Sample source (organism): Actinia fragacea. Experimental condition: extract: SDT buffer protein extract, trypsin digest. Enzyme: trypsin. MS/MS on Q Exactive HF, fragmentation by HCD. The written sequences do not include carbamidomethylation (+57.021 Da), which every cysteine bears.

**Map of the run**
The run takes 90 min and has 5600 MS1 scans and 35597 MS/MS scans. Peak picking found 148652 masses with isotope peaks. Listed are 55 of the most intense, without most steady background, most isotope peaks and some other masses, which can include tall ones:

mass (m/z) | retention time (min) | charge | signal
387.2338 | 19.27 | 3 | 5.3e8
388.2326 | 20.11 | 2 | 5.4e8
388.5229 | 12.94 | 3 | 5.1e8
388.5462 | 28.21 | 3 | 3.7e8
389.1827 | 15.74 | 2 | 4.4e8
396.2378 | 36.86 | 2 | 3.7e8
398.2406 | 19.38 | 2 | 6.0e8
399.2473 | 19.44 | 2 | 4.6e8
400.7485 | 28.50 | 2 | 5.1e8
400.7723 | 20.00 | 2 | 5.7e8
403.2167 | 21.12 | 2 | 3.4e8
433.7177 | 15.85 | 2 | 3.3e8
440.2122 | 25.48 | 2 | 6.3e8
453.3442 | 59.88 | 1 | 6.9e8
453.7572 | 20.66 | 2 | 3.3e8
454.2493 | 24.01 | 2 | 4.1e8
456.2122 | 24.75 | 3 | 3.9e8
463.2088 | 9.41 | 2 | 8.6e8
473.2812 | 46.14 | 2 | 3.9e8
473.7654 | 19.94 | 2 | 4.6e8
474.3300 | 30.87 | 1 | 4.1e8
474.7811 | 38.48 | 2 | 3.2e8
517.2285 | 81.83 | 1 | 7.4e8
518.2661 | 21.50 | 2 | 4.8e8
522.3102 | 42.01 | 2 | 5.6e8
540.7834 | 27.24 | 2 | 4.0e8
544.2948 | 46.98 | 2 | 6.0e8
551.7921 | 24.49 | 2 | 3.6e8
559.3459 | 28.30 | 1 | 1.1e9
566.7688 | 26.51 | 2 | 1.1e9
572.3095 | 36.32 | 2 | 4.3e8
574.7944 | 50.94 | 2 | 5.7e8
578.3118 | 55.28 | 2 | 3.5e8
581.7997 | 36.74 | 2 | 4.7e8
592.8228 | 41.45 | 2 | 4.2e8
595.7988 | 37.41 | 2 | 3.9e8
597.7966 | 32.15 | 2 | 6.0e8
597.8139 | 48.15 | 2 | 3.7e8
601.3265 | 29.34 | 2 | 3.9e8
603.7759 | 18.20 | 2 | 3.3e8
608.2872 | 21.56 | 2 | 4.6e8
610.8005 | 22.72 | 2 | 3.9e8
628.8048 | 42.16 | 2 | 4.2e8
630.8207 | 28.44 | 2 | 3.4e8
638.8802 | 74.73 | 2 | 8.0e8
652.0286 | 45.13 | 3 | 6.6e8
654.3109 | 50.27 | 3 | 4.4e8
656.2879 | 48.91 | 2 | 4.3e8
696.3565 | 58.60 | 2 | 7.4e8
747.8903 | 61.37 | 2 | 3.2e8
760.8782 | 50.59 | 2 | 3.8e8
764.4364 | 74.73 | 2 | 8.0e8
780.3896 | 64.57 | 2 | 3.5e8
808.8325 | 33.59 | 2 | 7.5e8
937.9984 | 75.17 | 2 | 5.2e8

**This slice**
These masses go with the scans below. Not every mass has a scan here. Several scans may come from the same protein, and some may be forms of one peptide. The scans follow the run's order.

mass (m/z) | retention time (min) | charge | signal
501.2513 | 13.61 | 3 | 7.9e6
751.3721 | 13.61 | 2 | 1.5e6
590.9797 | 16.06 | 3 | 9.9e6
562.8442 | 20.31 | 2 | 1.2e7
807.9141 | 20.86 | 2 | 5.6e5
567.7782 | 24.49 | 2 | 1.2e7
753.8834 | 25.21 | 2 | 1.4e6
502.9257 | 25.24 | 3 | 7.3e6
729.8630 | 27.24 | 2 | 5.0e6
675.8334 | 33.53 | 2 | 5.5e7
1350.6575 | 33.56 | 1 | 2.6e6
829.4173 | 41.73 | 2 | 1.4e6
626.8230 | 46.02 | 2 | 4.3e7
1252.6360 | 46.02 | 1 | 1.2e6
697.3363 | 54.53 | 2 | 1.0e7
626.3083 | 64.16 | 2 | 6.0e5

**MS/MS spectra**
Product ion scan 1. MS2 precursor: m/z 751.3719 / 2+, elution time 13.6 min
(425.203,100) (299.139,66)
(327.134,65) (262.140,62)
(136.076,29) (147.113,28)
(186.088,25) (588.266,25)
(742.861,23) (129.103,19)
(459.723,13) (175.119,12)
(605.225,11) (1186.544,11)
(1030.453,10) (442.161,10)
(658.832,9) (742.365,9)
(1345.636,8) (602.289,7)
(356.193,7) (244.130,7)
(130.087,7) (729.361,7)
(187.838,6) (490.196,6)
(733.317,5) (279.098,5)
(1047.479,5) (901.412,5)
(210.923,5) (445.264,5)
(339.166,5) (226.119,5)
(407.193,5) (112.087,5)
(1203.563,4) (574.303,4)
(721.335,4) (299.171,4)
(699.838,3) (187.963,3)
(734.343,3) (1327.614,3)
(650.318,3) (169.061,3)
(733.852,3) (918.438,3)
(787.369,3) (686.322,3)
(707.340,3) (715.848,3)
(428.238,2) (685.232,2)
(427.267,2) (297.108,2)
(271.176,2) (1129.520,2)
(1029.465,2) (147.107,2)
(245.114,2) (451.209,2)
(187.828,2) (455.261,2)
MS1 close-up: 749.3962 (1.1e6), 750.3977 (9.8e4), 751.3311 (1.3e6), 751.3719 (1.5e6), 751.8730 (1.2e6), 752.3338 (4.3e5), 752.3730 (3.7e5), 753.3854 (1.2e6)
Explained peaks: b2 186.09; precursor-NH3 2+ 742.86; y7 2+ 459.72; y1 175.12; y10-NH3 1186.54; y8-NH3 1030.45; y11 2+ 658.83; precursor-H2O 2+ 742.37; y10 2+ 602.29; b4 356.19; y8 1047.48; y7-NH3 901.41; y3 445.26; b4-NH3 339.17; immonium R-NH3 112.09; y10 1203.56; y4 574.30; b3 299.17; b12 1327.61; y11-NH3 2+ 650.32; b2-NH3 169.06; y7 918.44; y6-NH3 787.37; y5-NH3 686.32; y12-NH3 2+ 707.34; y12 2+ 715.85; y3-NH3 428.24; a5 427.27; a3 271.18; y9-NH3 1129.52; y8-H2O 1029.47; y7-NH3 2+ 451.21; b5 455.26
Leading candidate: ANIGVENTEENRR
P(correct): 99%
Close rivals: none found
From: Fructose-bisphosphate aldolase (LOC116288771, A0A6P8H7K2, Actinia tenebrosa)

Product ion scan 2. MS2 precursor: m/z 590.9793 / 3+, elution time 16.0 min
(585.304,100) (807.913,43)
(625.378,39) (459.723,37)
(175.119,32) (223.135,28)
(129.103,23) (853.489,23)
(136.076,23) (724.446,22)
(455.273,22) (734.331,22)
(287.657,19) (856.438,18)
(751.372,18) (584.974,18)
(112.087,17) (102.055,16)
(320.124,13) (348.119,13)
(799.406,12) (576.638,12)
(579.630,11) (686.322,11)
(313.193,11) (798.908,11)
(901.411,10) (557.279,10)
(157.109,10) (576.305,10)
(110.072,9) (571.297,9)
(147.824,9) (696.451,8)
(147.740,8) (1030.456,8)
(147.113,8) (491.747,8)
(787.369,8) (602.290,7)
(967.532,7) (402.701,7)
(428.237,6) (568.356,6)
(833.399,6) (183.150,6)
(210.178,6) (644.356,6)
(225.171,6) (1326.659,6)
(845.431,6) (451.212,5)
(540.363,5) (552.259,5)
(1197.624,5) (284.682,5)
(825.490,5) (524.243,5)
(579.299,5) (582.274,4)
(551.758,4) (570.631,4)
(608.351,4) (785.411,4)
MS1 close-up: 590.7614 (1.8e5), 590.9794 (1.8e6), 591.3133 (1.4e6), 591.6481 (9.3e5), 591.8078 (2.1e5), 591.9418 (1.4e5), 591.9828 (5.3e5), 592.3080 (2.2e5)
Compared with scan 1, this peptide measures about 269.19 Da heavier. The peaks in common include that scan's y1, y7 2+ and y10 2+. Moved by the same mass: scan 1's b2 to 455.27 (b4 here), b3 to 568.36 (b5 here), b4 to 625.38 (b6 here), b5 to 724.45 (b7 here).
Explained peaks: precursor-NH3 3+ 585.30; y14 2+ 807.91; b6 625.38; y7 2+ 459.72; y1 175.12; y3 2+ 223.14; b8 853.49; b7 724.45; b4 455.27; y4 2+ 287.66; y13 2+ 751.37; precursor-H2O 3+ 584.97; immonium R-NH3 112.09; immonium E 102.06; y14-NH3 2+ 799.41; y5-NH3 686.32; b6 2+ 313.19; b14 2+ 798.91; y7-NH3 901.41; y4-NH3 557.28; y1-H2O 157.11; a7 696.45; y8-NH3 1030.46; y6-NH3 787.37; y10 2+ 602.29; b9 967.53; y6 2+ 402.70; y3-NH3 428.24; b5 568.36; b12 1326.66; y7-NH3 2+ 451.21; a5 540.36; b11 1197.62; b5 2+ 284.68; a8 825.49; y8 2+ 524.24; b6-NH3 608.35
Leading candidate: RLANIGVENTEENRR
P(correct): 99%
Close rivals: none found
From: Fructose-bisphosphate aldolase (LOC116288771, A0A6P8H7K2, Actinia tenebrosa)

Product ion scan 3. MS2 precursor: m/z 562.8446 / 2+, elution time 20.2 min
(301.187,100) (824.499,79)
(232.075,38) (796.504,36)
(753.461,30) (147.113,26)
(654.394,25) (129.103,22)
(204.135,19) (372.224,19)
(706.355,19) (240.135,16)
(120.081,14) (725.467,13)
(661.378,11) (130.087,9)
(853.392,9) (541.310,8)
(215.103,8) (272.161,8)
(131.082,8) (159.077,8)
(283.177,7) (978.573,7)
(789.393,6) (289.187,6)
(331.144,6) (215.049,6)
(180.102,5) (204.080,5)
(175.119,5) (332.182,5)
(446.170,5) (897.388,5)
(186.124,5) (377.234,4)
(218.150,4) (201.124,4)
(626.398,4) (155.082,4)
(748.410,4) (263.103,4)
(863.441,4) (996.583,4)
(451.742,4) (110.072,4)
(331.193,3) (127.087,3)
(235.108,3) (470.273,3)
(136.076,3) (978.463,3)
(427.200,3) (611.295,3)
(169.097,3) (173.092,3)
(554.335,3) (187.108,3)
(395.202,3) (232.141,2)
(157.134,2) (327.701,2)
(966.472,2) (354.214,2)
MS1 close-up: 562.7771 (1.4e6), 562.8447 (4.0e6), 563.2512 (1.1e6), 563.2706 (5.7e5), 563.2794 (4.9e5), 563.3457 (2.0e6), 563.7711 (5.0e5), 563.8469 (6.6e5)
Explained peaks: y3 301.19; b8 824.50; a8 796.50; b7 753.46; y1 147.11; b6 654.39; y1-H2O 129.10; y2 204.14; y4 372.22; a7 725.47; y1-NH3 130.09; b5 541.31; y3-H2O 283.18; b10 978.57; y2-H2O 186.12; b7 2+ 377.23; a6 626.40; internal PG 155.08; internal PG-CO 127.09; b4 470.27; internal AP 169.10; precursor-NH3 2+ 554.34; y2-NH3 187.11; b6 2+ 327.70; y4-H2O 354.21
Leading candidate: RIAEAIVAPGK
P(correct): 99%
Close rivals: none found
From: Fructose-bisphosphate aldolase (LOC116288771, A0A6P8H7K2, Actinia tenebrosa)
Probable co-eluting peptide: FDDSPGGFKR/2 at m/z 563.27, with y1 175.12; b2 263.10; y6 661.38; y7 748.41; y8 863.44; y9 978.46

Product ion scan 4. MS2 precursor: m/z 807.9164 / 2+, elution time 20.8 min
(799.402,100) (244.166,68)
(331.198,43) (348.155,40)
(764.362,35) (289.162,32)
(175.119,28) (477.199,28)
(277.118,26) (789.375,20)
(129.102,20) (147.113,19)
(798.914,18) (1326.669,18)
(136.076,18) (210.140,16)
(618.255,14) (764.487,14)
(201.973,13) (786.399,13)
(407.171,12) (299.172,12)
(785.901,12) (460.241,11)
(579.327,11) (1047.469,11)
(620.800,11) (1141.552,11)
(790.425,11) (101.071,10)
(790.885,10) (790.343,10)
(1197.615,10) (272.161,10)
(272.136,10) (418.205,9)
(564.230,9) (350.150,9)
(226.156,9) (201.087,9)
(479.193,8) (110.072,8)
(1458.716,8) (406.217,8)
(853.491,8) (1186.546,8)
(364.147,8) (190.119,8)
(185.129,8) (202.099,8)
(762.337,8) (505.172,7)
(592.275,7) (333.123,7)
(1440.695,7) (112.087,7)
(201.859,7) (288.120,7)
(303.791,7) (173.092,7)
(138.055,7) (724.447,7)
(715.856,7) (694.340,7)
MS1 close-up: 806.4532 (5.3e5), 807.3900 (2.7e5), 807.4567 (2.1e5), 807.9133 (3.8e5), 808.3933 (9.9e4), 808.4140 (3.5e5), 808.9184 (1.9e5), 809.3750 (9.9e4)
Compared with scan 2, this peptide measures about 156.10 Da lighter. The peaks in common include that scan's b7, b8, b11, b12 and y1.
Explained peaks: precursor-NH3 2+ 799.40; y2 289.16; y1 175.12; precursor-H2O 2+ 798.91; b12 1326.67; internal LAN 299.17; y9 1047.47; b11 1197.62; y2-NH3 272.14; y3 418.21; y13 1458.72; b8 853.49; y6 762.34; b13 1440.70; immonium R-NH3 112.09; b7 724.45
Leading candidate: RLANIGVENTEENR
P(correct): 99%
Close rivals: none found
From: Fructose-bisphosphate aldolase (LOC116288771, A0A6P8H7K2, Actinia tenebrosa)

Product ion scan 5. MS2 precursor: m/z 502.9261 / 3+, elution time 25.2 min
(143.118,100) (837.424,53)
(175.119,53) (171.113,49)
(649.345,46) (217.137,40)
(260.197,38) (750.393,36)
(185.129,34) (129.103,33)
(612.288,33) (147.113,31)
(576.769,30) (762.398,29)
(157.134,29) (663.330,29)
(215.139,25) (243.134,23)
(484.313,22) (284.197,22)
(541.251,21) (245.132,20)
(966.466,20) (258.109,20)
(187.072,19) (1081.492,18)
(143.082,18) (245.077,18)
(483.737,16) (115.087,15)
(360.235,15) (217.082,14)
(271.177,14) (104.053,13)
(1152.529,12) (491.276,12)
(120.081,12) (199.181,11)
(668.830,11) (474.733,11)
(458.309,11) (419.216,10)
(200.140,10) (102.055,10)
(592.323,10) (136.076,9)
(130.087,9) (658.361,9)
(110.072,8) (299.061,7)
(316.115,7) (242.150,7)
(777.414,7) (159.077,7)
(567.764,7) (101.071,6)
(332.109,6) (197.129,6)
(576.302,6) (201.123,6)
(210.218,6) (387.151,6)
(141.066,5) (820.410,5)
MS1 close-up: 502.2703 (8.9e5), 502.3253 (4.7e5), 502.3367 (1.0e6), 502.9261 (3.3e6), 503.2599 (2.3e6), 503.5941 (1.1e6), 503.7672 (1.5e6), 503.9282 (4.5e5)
Explained peaks: a2 143.12; y8 837.42; y1 175.12; b2 171.11; y6 649.35; y7 750.39; internal LA 185.13; y12 2+ 612.29; y11 2+ 576.77; internal LA-CO 157.13; b3 284.20; y10 2+ 541.25; y9 966.47; internal AAD 258.11; internal AD 187.07; y10 1081.49; internal AA 143.08; internal DE 245.08; y9 2+ 483.74; internal AA-CO 115.09; y3 360.24; internal ES 217.08; immonium M 104.05; y11 1152.53; y4 491.28; y13 2+ 668.83; y9-H2O 2+ 474.73; y8 2+ 419.22; immonium E 102.06; y5 592.32; internal ADE 316.12; internal TG 159.08; y11-H2O 2+ 567.76; internal DES 332.11; internal AADE 387.15; internal TG-H2O 141.07
Leading candidate: GLLAADESTGTMGKR
P(correct): 99%
Close rivals: none found
From: Fructose-bisphosphate aldolase (LOC116288771, A0A6P8H7K2, Actinia tenebrosa)

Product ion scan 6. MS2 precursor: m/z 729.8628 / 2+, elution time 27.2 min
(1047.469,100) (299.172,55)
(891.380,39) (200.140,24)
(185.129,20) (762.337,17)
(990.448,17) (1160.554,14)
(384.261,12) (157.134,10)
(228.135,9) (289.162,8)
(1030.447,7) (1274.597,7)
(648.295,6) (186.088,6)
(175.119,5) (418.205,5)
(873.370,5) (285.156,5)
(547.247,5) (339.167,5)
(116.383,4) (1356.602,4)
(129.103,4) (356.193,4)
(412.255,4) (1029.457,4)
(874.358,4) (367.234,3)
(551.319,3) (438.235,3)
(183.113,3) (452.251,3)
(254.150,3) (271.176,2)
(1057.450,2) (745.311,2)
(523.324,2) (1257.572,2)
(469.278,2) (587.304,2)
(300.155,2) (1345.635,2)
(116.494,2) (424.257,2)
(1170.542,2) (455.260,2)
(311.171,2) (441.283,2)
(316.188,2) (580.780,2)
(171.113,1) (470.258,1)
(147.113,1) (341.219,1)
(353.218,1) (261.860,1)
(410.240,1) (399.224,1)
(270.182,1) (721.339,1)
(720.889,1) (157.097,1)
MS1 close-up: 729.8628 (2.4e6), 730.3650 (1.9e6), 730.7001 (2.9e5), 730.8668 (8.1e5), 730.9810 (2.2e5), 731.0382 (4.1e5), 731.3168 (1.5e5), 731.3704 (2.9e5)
Compared with scan 4, this peptide measures about 156.11 Da lighter. Recurring here: that scan's y1, y2, y3, y6 and y9.
Explained peaks: y9 1047.47; b3 299.17; y7 891.38; internal NI-CO 200.14; b2 185.13; y6 762.34; y8 990.45; y10 1160.55; a4 384.26; a2 157.13; internal NI 228.14; y2 289.16; y9-NH3 1030.45; y11 1274.60; y5 648.30; internal AN 186.09; y1 175.12; y3 418.21; y7-H2O 873.37; internal NIG 285.16; y4 547.25; internal GV-CO 129.10; internal ANIG 356.19; b4 412.26; y9-H2O 1029.46; y7-NH3 874.36; b6-NH3 551.32; b5-NH3 452.25; a3 271.18; y6-NH3 745.31; y11-NH3 1257.57; b5 469.28; y12 1345.64; a5 441.28; y10 2+ 580.78; internal IG 171.11; internal IGVE 399.22; internal IGV 270.18; internal GV 157.10
Leading candidate: LANIGVENTEENR
P(correct): 99%
Close rivals: none found
From: Fructose-bisphosphate aldolase (LOC116288771, A0A6P8H7K2, Actinia tenebrosa)

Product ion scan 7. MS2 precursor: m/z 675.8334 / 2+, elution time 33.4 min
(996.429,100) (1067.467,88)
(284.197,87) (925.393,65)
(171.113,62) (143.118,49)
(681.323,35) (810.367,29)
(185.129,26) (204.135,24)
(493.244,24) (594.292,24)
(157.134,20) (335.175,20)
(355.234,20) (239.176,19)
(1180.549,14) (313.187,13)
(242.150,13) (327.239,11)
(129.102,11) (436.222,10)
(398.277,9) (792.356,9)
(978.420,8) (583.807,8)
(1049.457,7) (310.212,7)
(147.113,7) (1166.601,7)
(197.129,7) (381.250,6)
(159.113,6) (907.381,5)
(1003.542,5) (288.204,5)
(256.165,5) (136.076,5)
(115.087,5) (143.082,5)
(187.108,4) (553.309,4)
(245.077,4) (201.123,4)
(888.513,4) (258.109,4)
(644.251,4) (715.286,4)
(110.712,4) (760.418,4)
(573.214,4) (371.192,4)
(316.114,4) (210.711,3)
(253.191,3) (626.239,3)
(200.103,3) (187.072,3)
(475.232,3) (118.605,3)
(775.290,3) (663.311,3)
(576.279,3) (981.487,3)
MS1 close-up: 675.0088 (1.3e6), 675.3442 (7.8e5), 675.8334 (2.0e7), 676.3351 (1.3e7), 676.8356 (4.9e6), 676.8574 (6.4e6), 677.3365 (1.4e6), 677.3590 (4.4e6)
Compared with scan 5, this peptide measures about 156.10 Da lighter. Shared peaks include that scan's b2 and b3. Moved by the same mass: that scan's y3 to 204.14 (y2 here), y4 to 335.18 (y3 here), y5 to 436.22 (y4 here), y6 to 493.24 (y5 here), y7 to 594.29 (y6 here).
Explained peaks: y10 996.43; y11 1067.47; b3 284.20; y9 925.39; b2 171.11; a2 143.12; y7 681.32; y8 810.37; internal LA 185.13; y2 204.14; y5 493.24; y6 594.29; internal LA-CO 157.13; y3 335.18; b4 355.23; y12 1180.55; a4 327.24; y1-H2O 129.10; y4 436.22; y8-H2O 792.36; y10-H2O 978.42; y11-H2O 1049.46; y1 147.11; y9-H2O 907.38; internal LAA 256.17; internal AA-CO 115.09; internal AA 143.08; y2-NH3 187.11; internal DE 245.08; internal AAD 258.11; internal LAAD 371.19; internal ADE 316.11; internal AD 187.07; y5-H2O 475.23; y7-H2O 663.31; y6-H2O 576.28
Leading candidate: GLLAADESTGTMGK
P(correct): 99%
Close rivals: none found
From: Fructose-bisphosphate aldolase (LOC116288771, A0A6P8H7K2, Actinia tenebrosa)

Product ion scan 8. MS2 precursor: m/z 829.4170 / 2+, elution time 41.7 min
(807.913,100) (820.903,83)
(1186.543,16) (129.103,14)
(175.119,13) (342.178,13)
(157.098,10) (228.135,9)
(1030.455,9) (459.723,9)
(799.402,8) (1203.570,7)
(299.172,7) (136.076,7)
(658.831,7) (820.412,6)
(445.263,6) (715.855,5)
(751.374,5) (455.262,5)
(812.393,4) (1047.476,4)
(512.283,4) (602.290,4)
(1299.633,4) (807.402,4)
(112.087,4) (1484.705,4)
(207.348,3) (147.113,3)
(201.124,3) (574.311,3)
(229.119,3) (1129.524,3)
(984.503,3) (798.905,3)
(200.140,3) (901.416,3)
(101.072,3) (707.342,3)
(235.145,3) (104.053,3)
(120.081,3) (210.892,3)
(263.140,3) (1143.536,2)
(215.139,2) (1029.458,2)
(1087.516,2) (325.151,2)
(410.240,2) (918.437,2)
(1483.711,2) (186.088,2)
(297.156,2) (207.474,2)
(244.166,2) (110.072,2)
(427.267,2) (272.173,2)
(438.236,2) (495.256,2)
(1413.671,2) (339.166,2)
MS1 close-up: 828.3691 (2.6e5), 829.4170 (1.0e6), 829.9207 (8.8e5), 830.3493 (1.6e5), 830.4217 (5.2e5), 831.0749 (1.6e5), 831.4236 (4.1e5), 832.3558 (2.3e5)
Relative to scan 2, the neutral mass is about 113.10 Da lighter. Recurring here: scan 2's y1, y7 2+, y10 2+ and y13 2+. Shifted by that mass: that scan's b4 to 342.18 (b3 here), b5 to 455.26 (b4 here), b6 to 512.28 (b5 here).
Explained peaks: precursor-NH3 2+ 820.90; y10-NH3 1186.54; a1 129.10; y1 175.12; b3 342.18; b1 157.10; b2 228.14; y8-NH3 1030.46; y7 2+ 459.72; y10 1203.57; internal ANI 299.17; y11 2+ 658.83; precursor-H2O 2+ 820.41; y3 445.26; y12 2+ 715.86; y13 2+ 751.37; b4 455.26; y8 1047.48; b5 512.28; y10 2+ 602.29; y11-NH3 1299.63; immonium R-NH3 112.09; y13-NH3 1484.71; internal VE-CO 201.12; y4 574.31; internal VE 229.12; y9-NH3 1129.52; a2 200.14; y7-NH3 901.42; y12-NH3 2+ 707.34; b3-NH3 325.15; y7 918.44; b13 1483.71; internal AN 186.09; a4 427.27; b4-NH3 438.24; b5-NH3 495.26; y12-NH3 1413.67
Leading candidate: (+43.01)-LANIGVENTEENRR
P(correct): 70%
Close rivals: none found
From: Fructose-bisphosphate aldolase (LOC116288771, A0A6P8H7K2, Actinia tenebrosa), if the peptide is right

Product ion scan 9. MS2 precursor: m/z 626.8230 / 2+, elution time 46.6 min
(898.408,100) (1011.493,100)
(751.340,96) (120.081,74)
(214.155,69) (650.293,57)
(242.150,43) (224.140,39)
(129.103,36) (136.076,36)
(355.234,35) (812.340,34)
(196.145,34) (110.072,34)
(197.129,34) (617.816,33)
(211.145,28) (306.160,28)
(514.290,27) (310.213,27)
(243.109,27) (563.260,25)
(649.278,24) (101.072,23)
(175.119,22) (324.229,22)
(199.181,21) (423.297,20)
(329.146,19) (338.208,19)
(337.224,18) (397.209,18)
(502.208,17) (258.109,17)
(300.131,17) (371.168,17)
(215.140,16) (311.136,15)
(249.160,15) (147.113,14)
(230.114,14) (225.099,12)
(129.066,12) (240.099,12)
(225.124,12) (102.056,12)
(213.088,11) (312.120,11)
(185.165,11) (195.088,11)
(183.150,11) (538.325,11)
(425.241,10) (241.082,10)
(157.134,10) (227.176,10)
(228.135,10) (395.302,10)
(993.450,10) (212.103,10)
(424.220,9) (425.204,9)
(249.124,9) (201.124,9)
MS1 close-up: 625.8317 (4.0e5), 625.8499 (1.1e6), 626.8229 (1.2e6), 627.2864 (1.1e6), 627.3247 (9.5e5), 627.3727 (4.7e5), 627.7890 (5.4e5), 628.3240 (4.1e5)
Explained peaks: y8 898.41; y9 1011.49; y7 751.34; immonium F 120.08; a2 214.16; y6 650.29; b2 242.15; b2-H2O 224.14; b3 355.23; precursor-H2O 2+ 617.82; y2 306.16; y5 563.26; a1 101.07; y1 175.12; internal LL-CO 199.18; b3-NH3 338.21; b3-H2O 337.22; internal GAE 258.11; internal GA 129.07; internal GAE-H2O 240.10; b2-NH3 225.12; immonium E 102.06; internal LL 227.18; internal FT 249.12
Leading candidate: QLLFTSGAEMR
P(correct): 99%
Close rivals: none found
From: Fructose-bisphosphate aldolase (LOC116288771, A0A6P8H7K2, Actinia tenebrosa)

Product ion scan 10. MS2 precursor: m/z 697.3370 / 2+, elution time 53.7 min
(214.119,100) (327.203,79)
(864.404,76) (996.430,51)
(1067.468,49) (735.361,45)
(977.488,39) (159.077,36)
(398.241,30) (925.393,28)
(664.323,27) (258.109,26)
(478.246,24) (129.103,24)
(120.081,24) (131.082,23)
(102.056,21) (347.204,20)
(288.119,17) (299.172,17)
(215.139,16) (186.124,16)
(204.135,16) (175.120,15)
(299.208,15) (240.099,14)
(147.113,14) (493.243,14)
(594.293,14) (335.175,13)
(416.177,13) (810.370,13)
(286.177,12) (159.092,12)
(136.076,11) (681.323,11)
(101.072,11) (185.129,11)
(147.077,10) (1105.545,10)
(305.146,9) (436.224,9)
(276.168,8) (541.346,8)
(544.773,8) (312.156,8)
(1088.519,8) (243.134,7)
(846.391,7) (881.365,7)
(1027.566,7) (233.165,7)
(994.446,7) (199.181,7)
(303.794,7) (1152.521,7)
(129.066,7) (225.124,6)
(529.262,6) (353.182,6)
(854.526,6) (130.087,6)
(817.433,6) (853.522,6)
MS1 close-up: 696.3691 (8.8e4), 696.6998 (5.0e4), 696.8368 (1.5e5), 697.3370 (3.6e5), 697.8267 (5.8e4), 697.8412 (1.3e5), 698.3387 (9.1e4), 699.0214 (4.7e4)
Against scan 7, this peptide measures about 43.01 Da heavier. Recurring here: scan 7's y4, y5, y6, y7, y8, y9, y10 and y11. Moved by the same mass: scan 7's b2 to 214.12, b3 to 327.20, b4 to 398.24.
Explained peaks: b2 214.12; b3 327.20; y10 996.43; y11 1067.47; internal TG 159.08; b4 398.24; y9 925.39; internal AAD 258.11; y1-H2O 129.10; internal TG-CO 131.08; immonium E 102.06; a2 186.12; y2 204.14; a3 299.21; y1 147.11; y5 493.24; y6 594.29; y3 335.18; y8 810.37; y7 681.32; internal LA 185.13; y4 436.22; y1-NH3 130.09
Leading candidate: (+43.01)-GLLAADESTGTMGK
P(correct): 85%
Close rivals: none found
From: Fructose-bisphosphate aldolase (LOC116288771, A0A6P8H7K2, Actinia tenebrosa)

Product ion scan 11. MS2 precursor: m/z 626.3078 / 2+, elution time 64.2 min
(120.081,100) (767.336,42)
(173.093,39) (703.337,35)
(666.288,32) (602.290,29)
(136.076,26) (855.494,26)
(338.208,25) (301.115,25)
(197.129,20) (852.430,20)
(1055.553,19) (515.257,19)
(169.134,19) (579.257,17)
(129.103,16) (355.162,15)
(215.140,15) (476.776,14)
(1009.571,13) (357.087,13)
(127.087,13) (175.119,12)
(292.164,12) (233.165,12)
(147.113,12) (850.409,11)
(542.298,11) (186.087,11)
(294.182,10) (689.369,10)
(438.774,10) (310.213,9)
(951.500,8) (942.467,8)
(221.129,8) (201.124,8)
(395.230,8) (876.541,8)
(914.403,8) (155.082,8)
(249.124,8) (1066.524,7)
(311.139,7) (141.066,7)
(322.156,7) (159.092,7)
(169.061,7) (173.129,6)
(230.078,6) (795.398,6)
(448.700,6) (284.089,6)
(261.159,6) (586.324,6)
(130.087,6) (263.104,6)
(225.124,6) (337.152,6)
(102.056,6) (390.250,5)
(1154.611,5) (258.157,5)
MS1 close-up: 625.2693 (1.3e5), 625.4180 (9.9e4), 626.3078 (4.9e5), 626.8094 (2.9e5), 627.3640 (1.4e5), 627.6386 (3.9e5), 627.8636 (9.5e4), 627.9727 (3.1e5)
Explained peaks: immonium F 120.08; y7 767.34; y7-CH4SO 703.34; y6 666.29; y6-CH4SO 602.29; b3 338.21; a2 197.13; y5-CH4SO 515.26; y5 579.26; y1 175.12; y8-CH4SO 850.41; a3 310.21; y8 914.40; y2 322.16; y8-H2O 2+ 448.70; b5 586.32; b2 225.12; immonium E 102.06; y2-CH4SO 258.16
Leading candidate: (-17.03)-QLLFTSGAEM(+15.99)R
P(correct): 99%
Close rivals: none found
From: Fructose-bisphosphate aldolase (LOC116288771, A0A6P8H7K2, Actinia tenebrosa)

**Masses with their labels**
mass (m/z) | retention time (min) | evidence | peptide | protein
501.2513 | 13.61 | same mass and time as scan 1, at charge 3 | ANIGVENTEENRR | Fructose-bisphosphate aldolase (A0A6P8H7K2)
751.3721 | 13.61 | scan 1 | ANIGVENTEENRR | Fructose-bisphosphate aldolase (A0A6P8H7K2)
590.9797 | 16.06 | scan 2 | RLANIGVENTEENRR | Fructose-bisphosphate aldolase (A0A6P8H7K2)
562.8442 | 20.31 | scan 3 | RIAEAIVAPGK | Fructose-bisphosphate aldolase (A0A6P8H7K2)
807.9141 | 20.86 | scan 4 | RLANIGVENTEENR | Fructose-bisphosphate aldolase (A0A6P8H7K2)
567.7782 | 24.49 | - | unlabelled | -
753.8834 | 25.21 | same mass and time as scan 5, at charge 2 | GLLAADESTGTMGKR | Fructose-bisphosphate aldolase (A0A6P8H7K2)
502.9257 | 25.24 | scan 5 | GLLAADESTGTMGKR | Fructose-bisphosphate aldolase (A0A6P8H7K2)
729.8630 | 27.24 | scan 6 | LANIGVENTEENR | Fructose-bisphosphate aldolase (A0A6P8H7K2)
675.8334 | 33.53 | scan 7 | GLLAADESTGTMGK | Fructose-bisphosphate aldolase (A0A6P8H7K2)
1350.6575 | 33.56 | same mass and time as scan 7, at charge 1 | GLLAADESTGTMGK | Fructose-bisphosphate aldolase (A0A6P8H7K2)
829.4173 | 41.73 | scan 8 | (+43.01)-LANIGVENTEENRR (uncertain) | Fructose-bisphosphate aldolase (A0A6P8H7K2), if the peptide is right
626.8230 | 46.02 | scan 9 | QLLFTSGAEMR | Fructose-bisphosphate aldolase (A0A6P8H7K2)
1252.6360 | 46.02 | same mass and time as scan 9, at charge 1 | QLLFTSGAEMR | Fructose-bisphosphate aldolase (A0A6P8H7K2)
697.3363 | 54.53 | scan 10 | (+43.01)-GLLAADESTGTMGK | Fructose-bisphosphate aldolase (A0A6P8H7K2)
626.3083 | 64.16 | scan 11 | (-17.03)-QLLFTSGAEM(+15.99)R | Fructose-bisphosphate aldolase (A0A6P8H7K2)

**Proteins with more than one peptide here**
- Scans 1, 2, 3, 4, 5, 6, 7, 9, 10 and 11: 8 peptides of Fructose-bisphosphate aldolase (LOC116288771, A0A6P8H7K2, Actinia tenebrosa). These scans cover residues 15-54 and 58-68 of its 359 residues. Scan 8 may belong here too.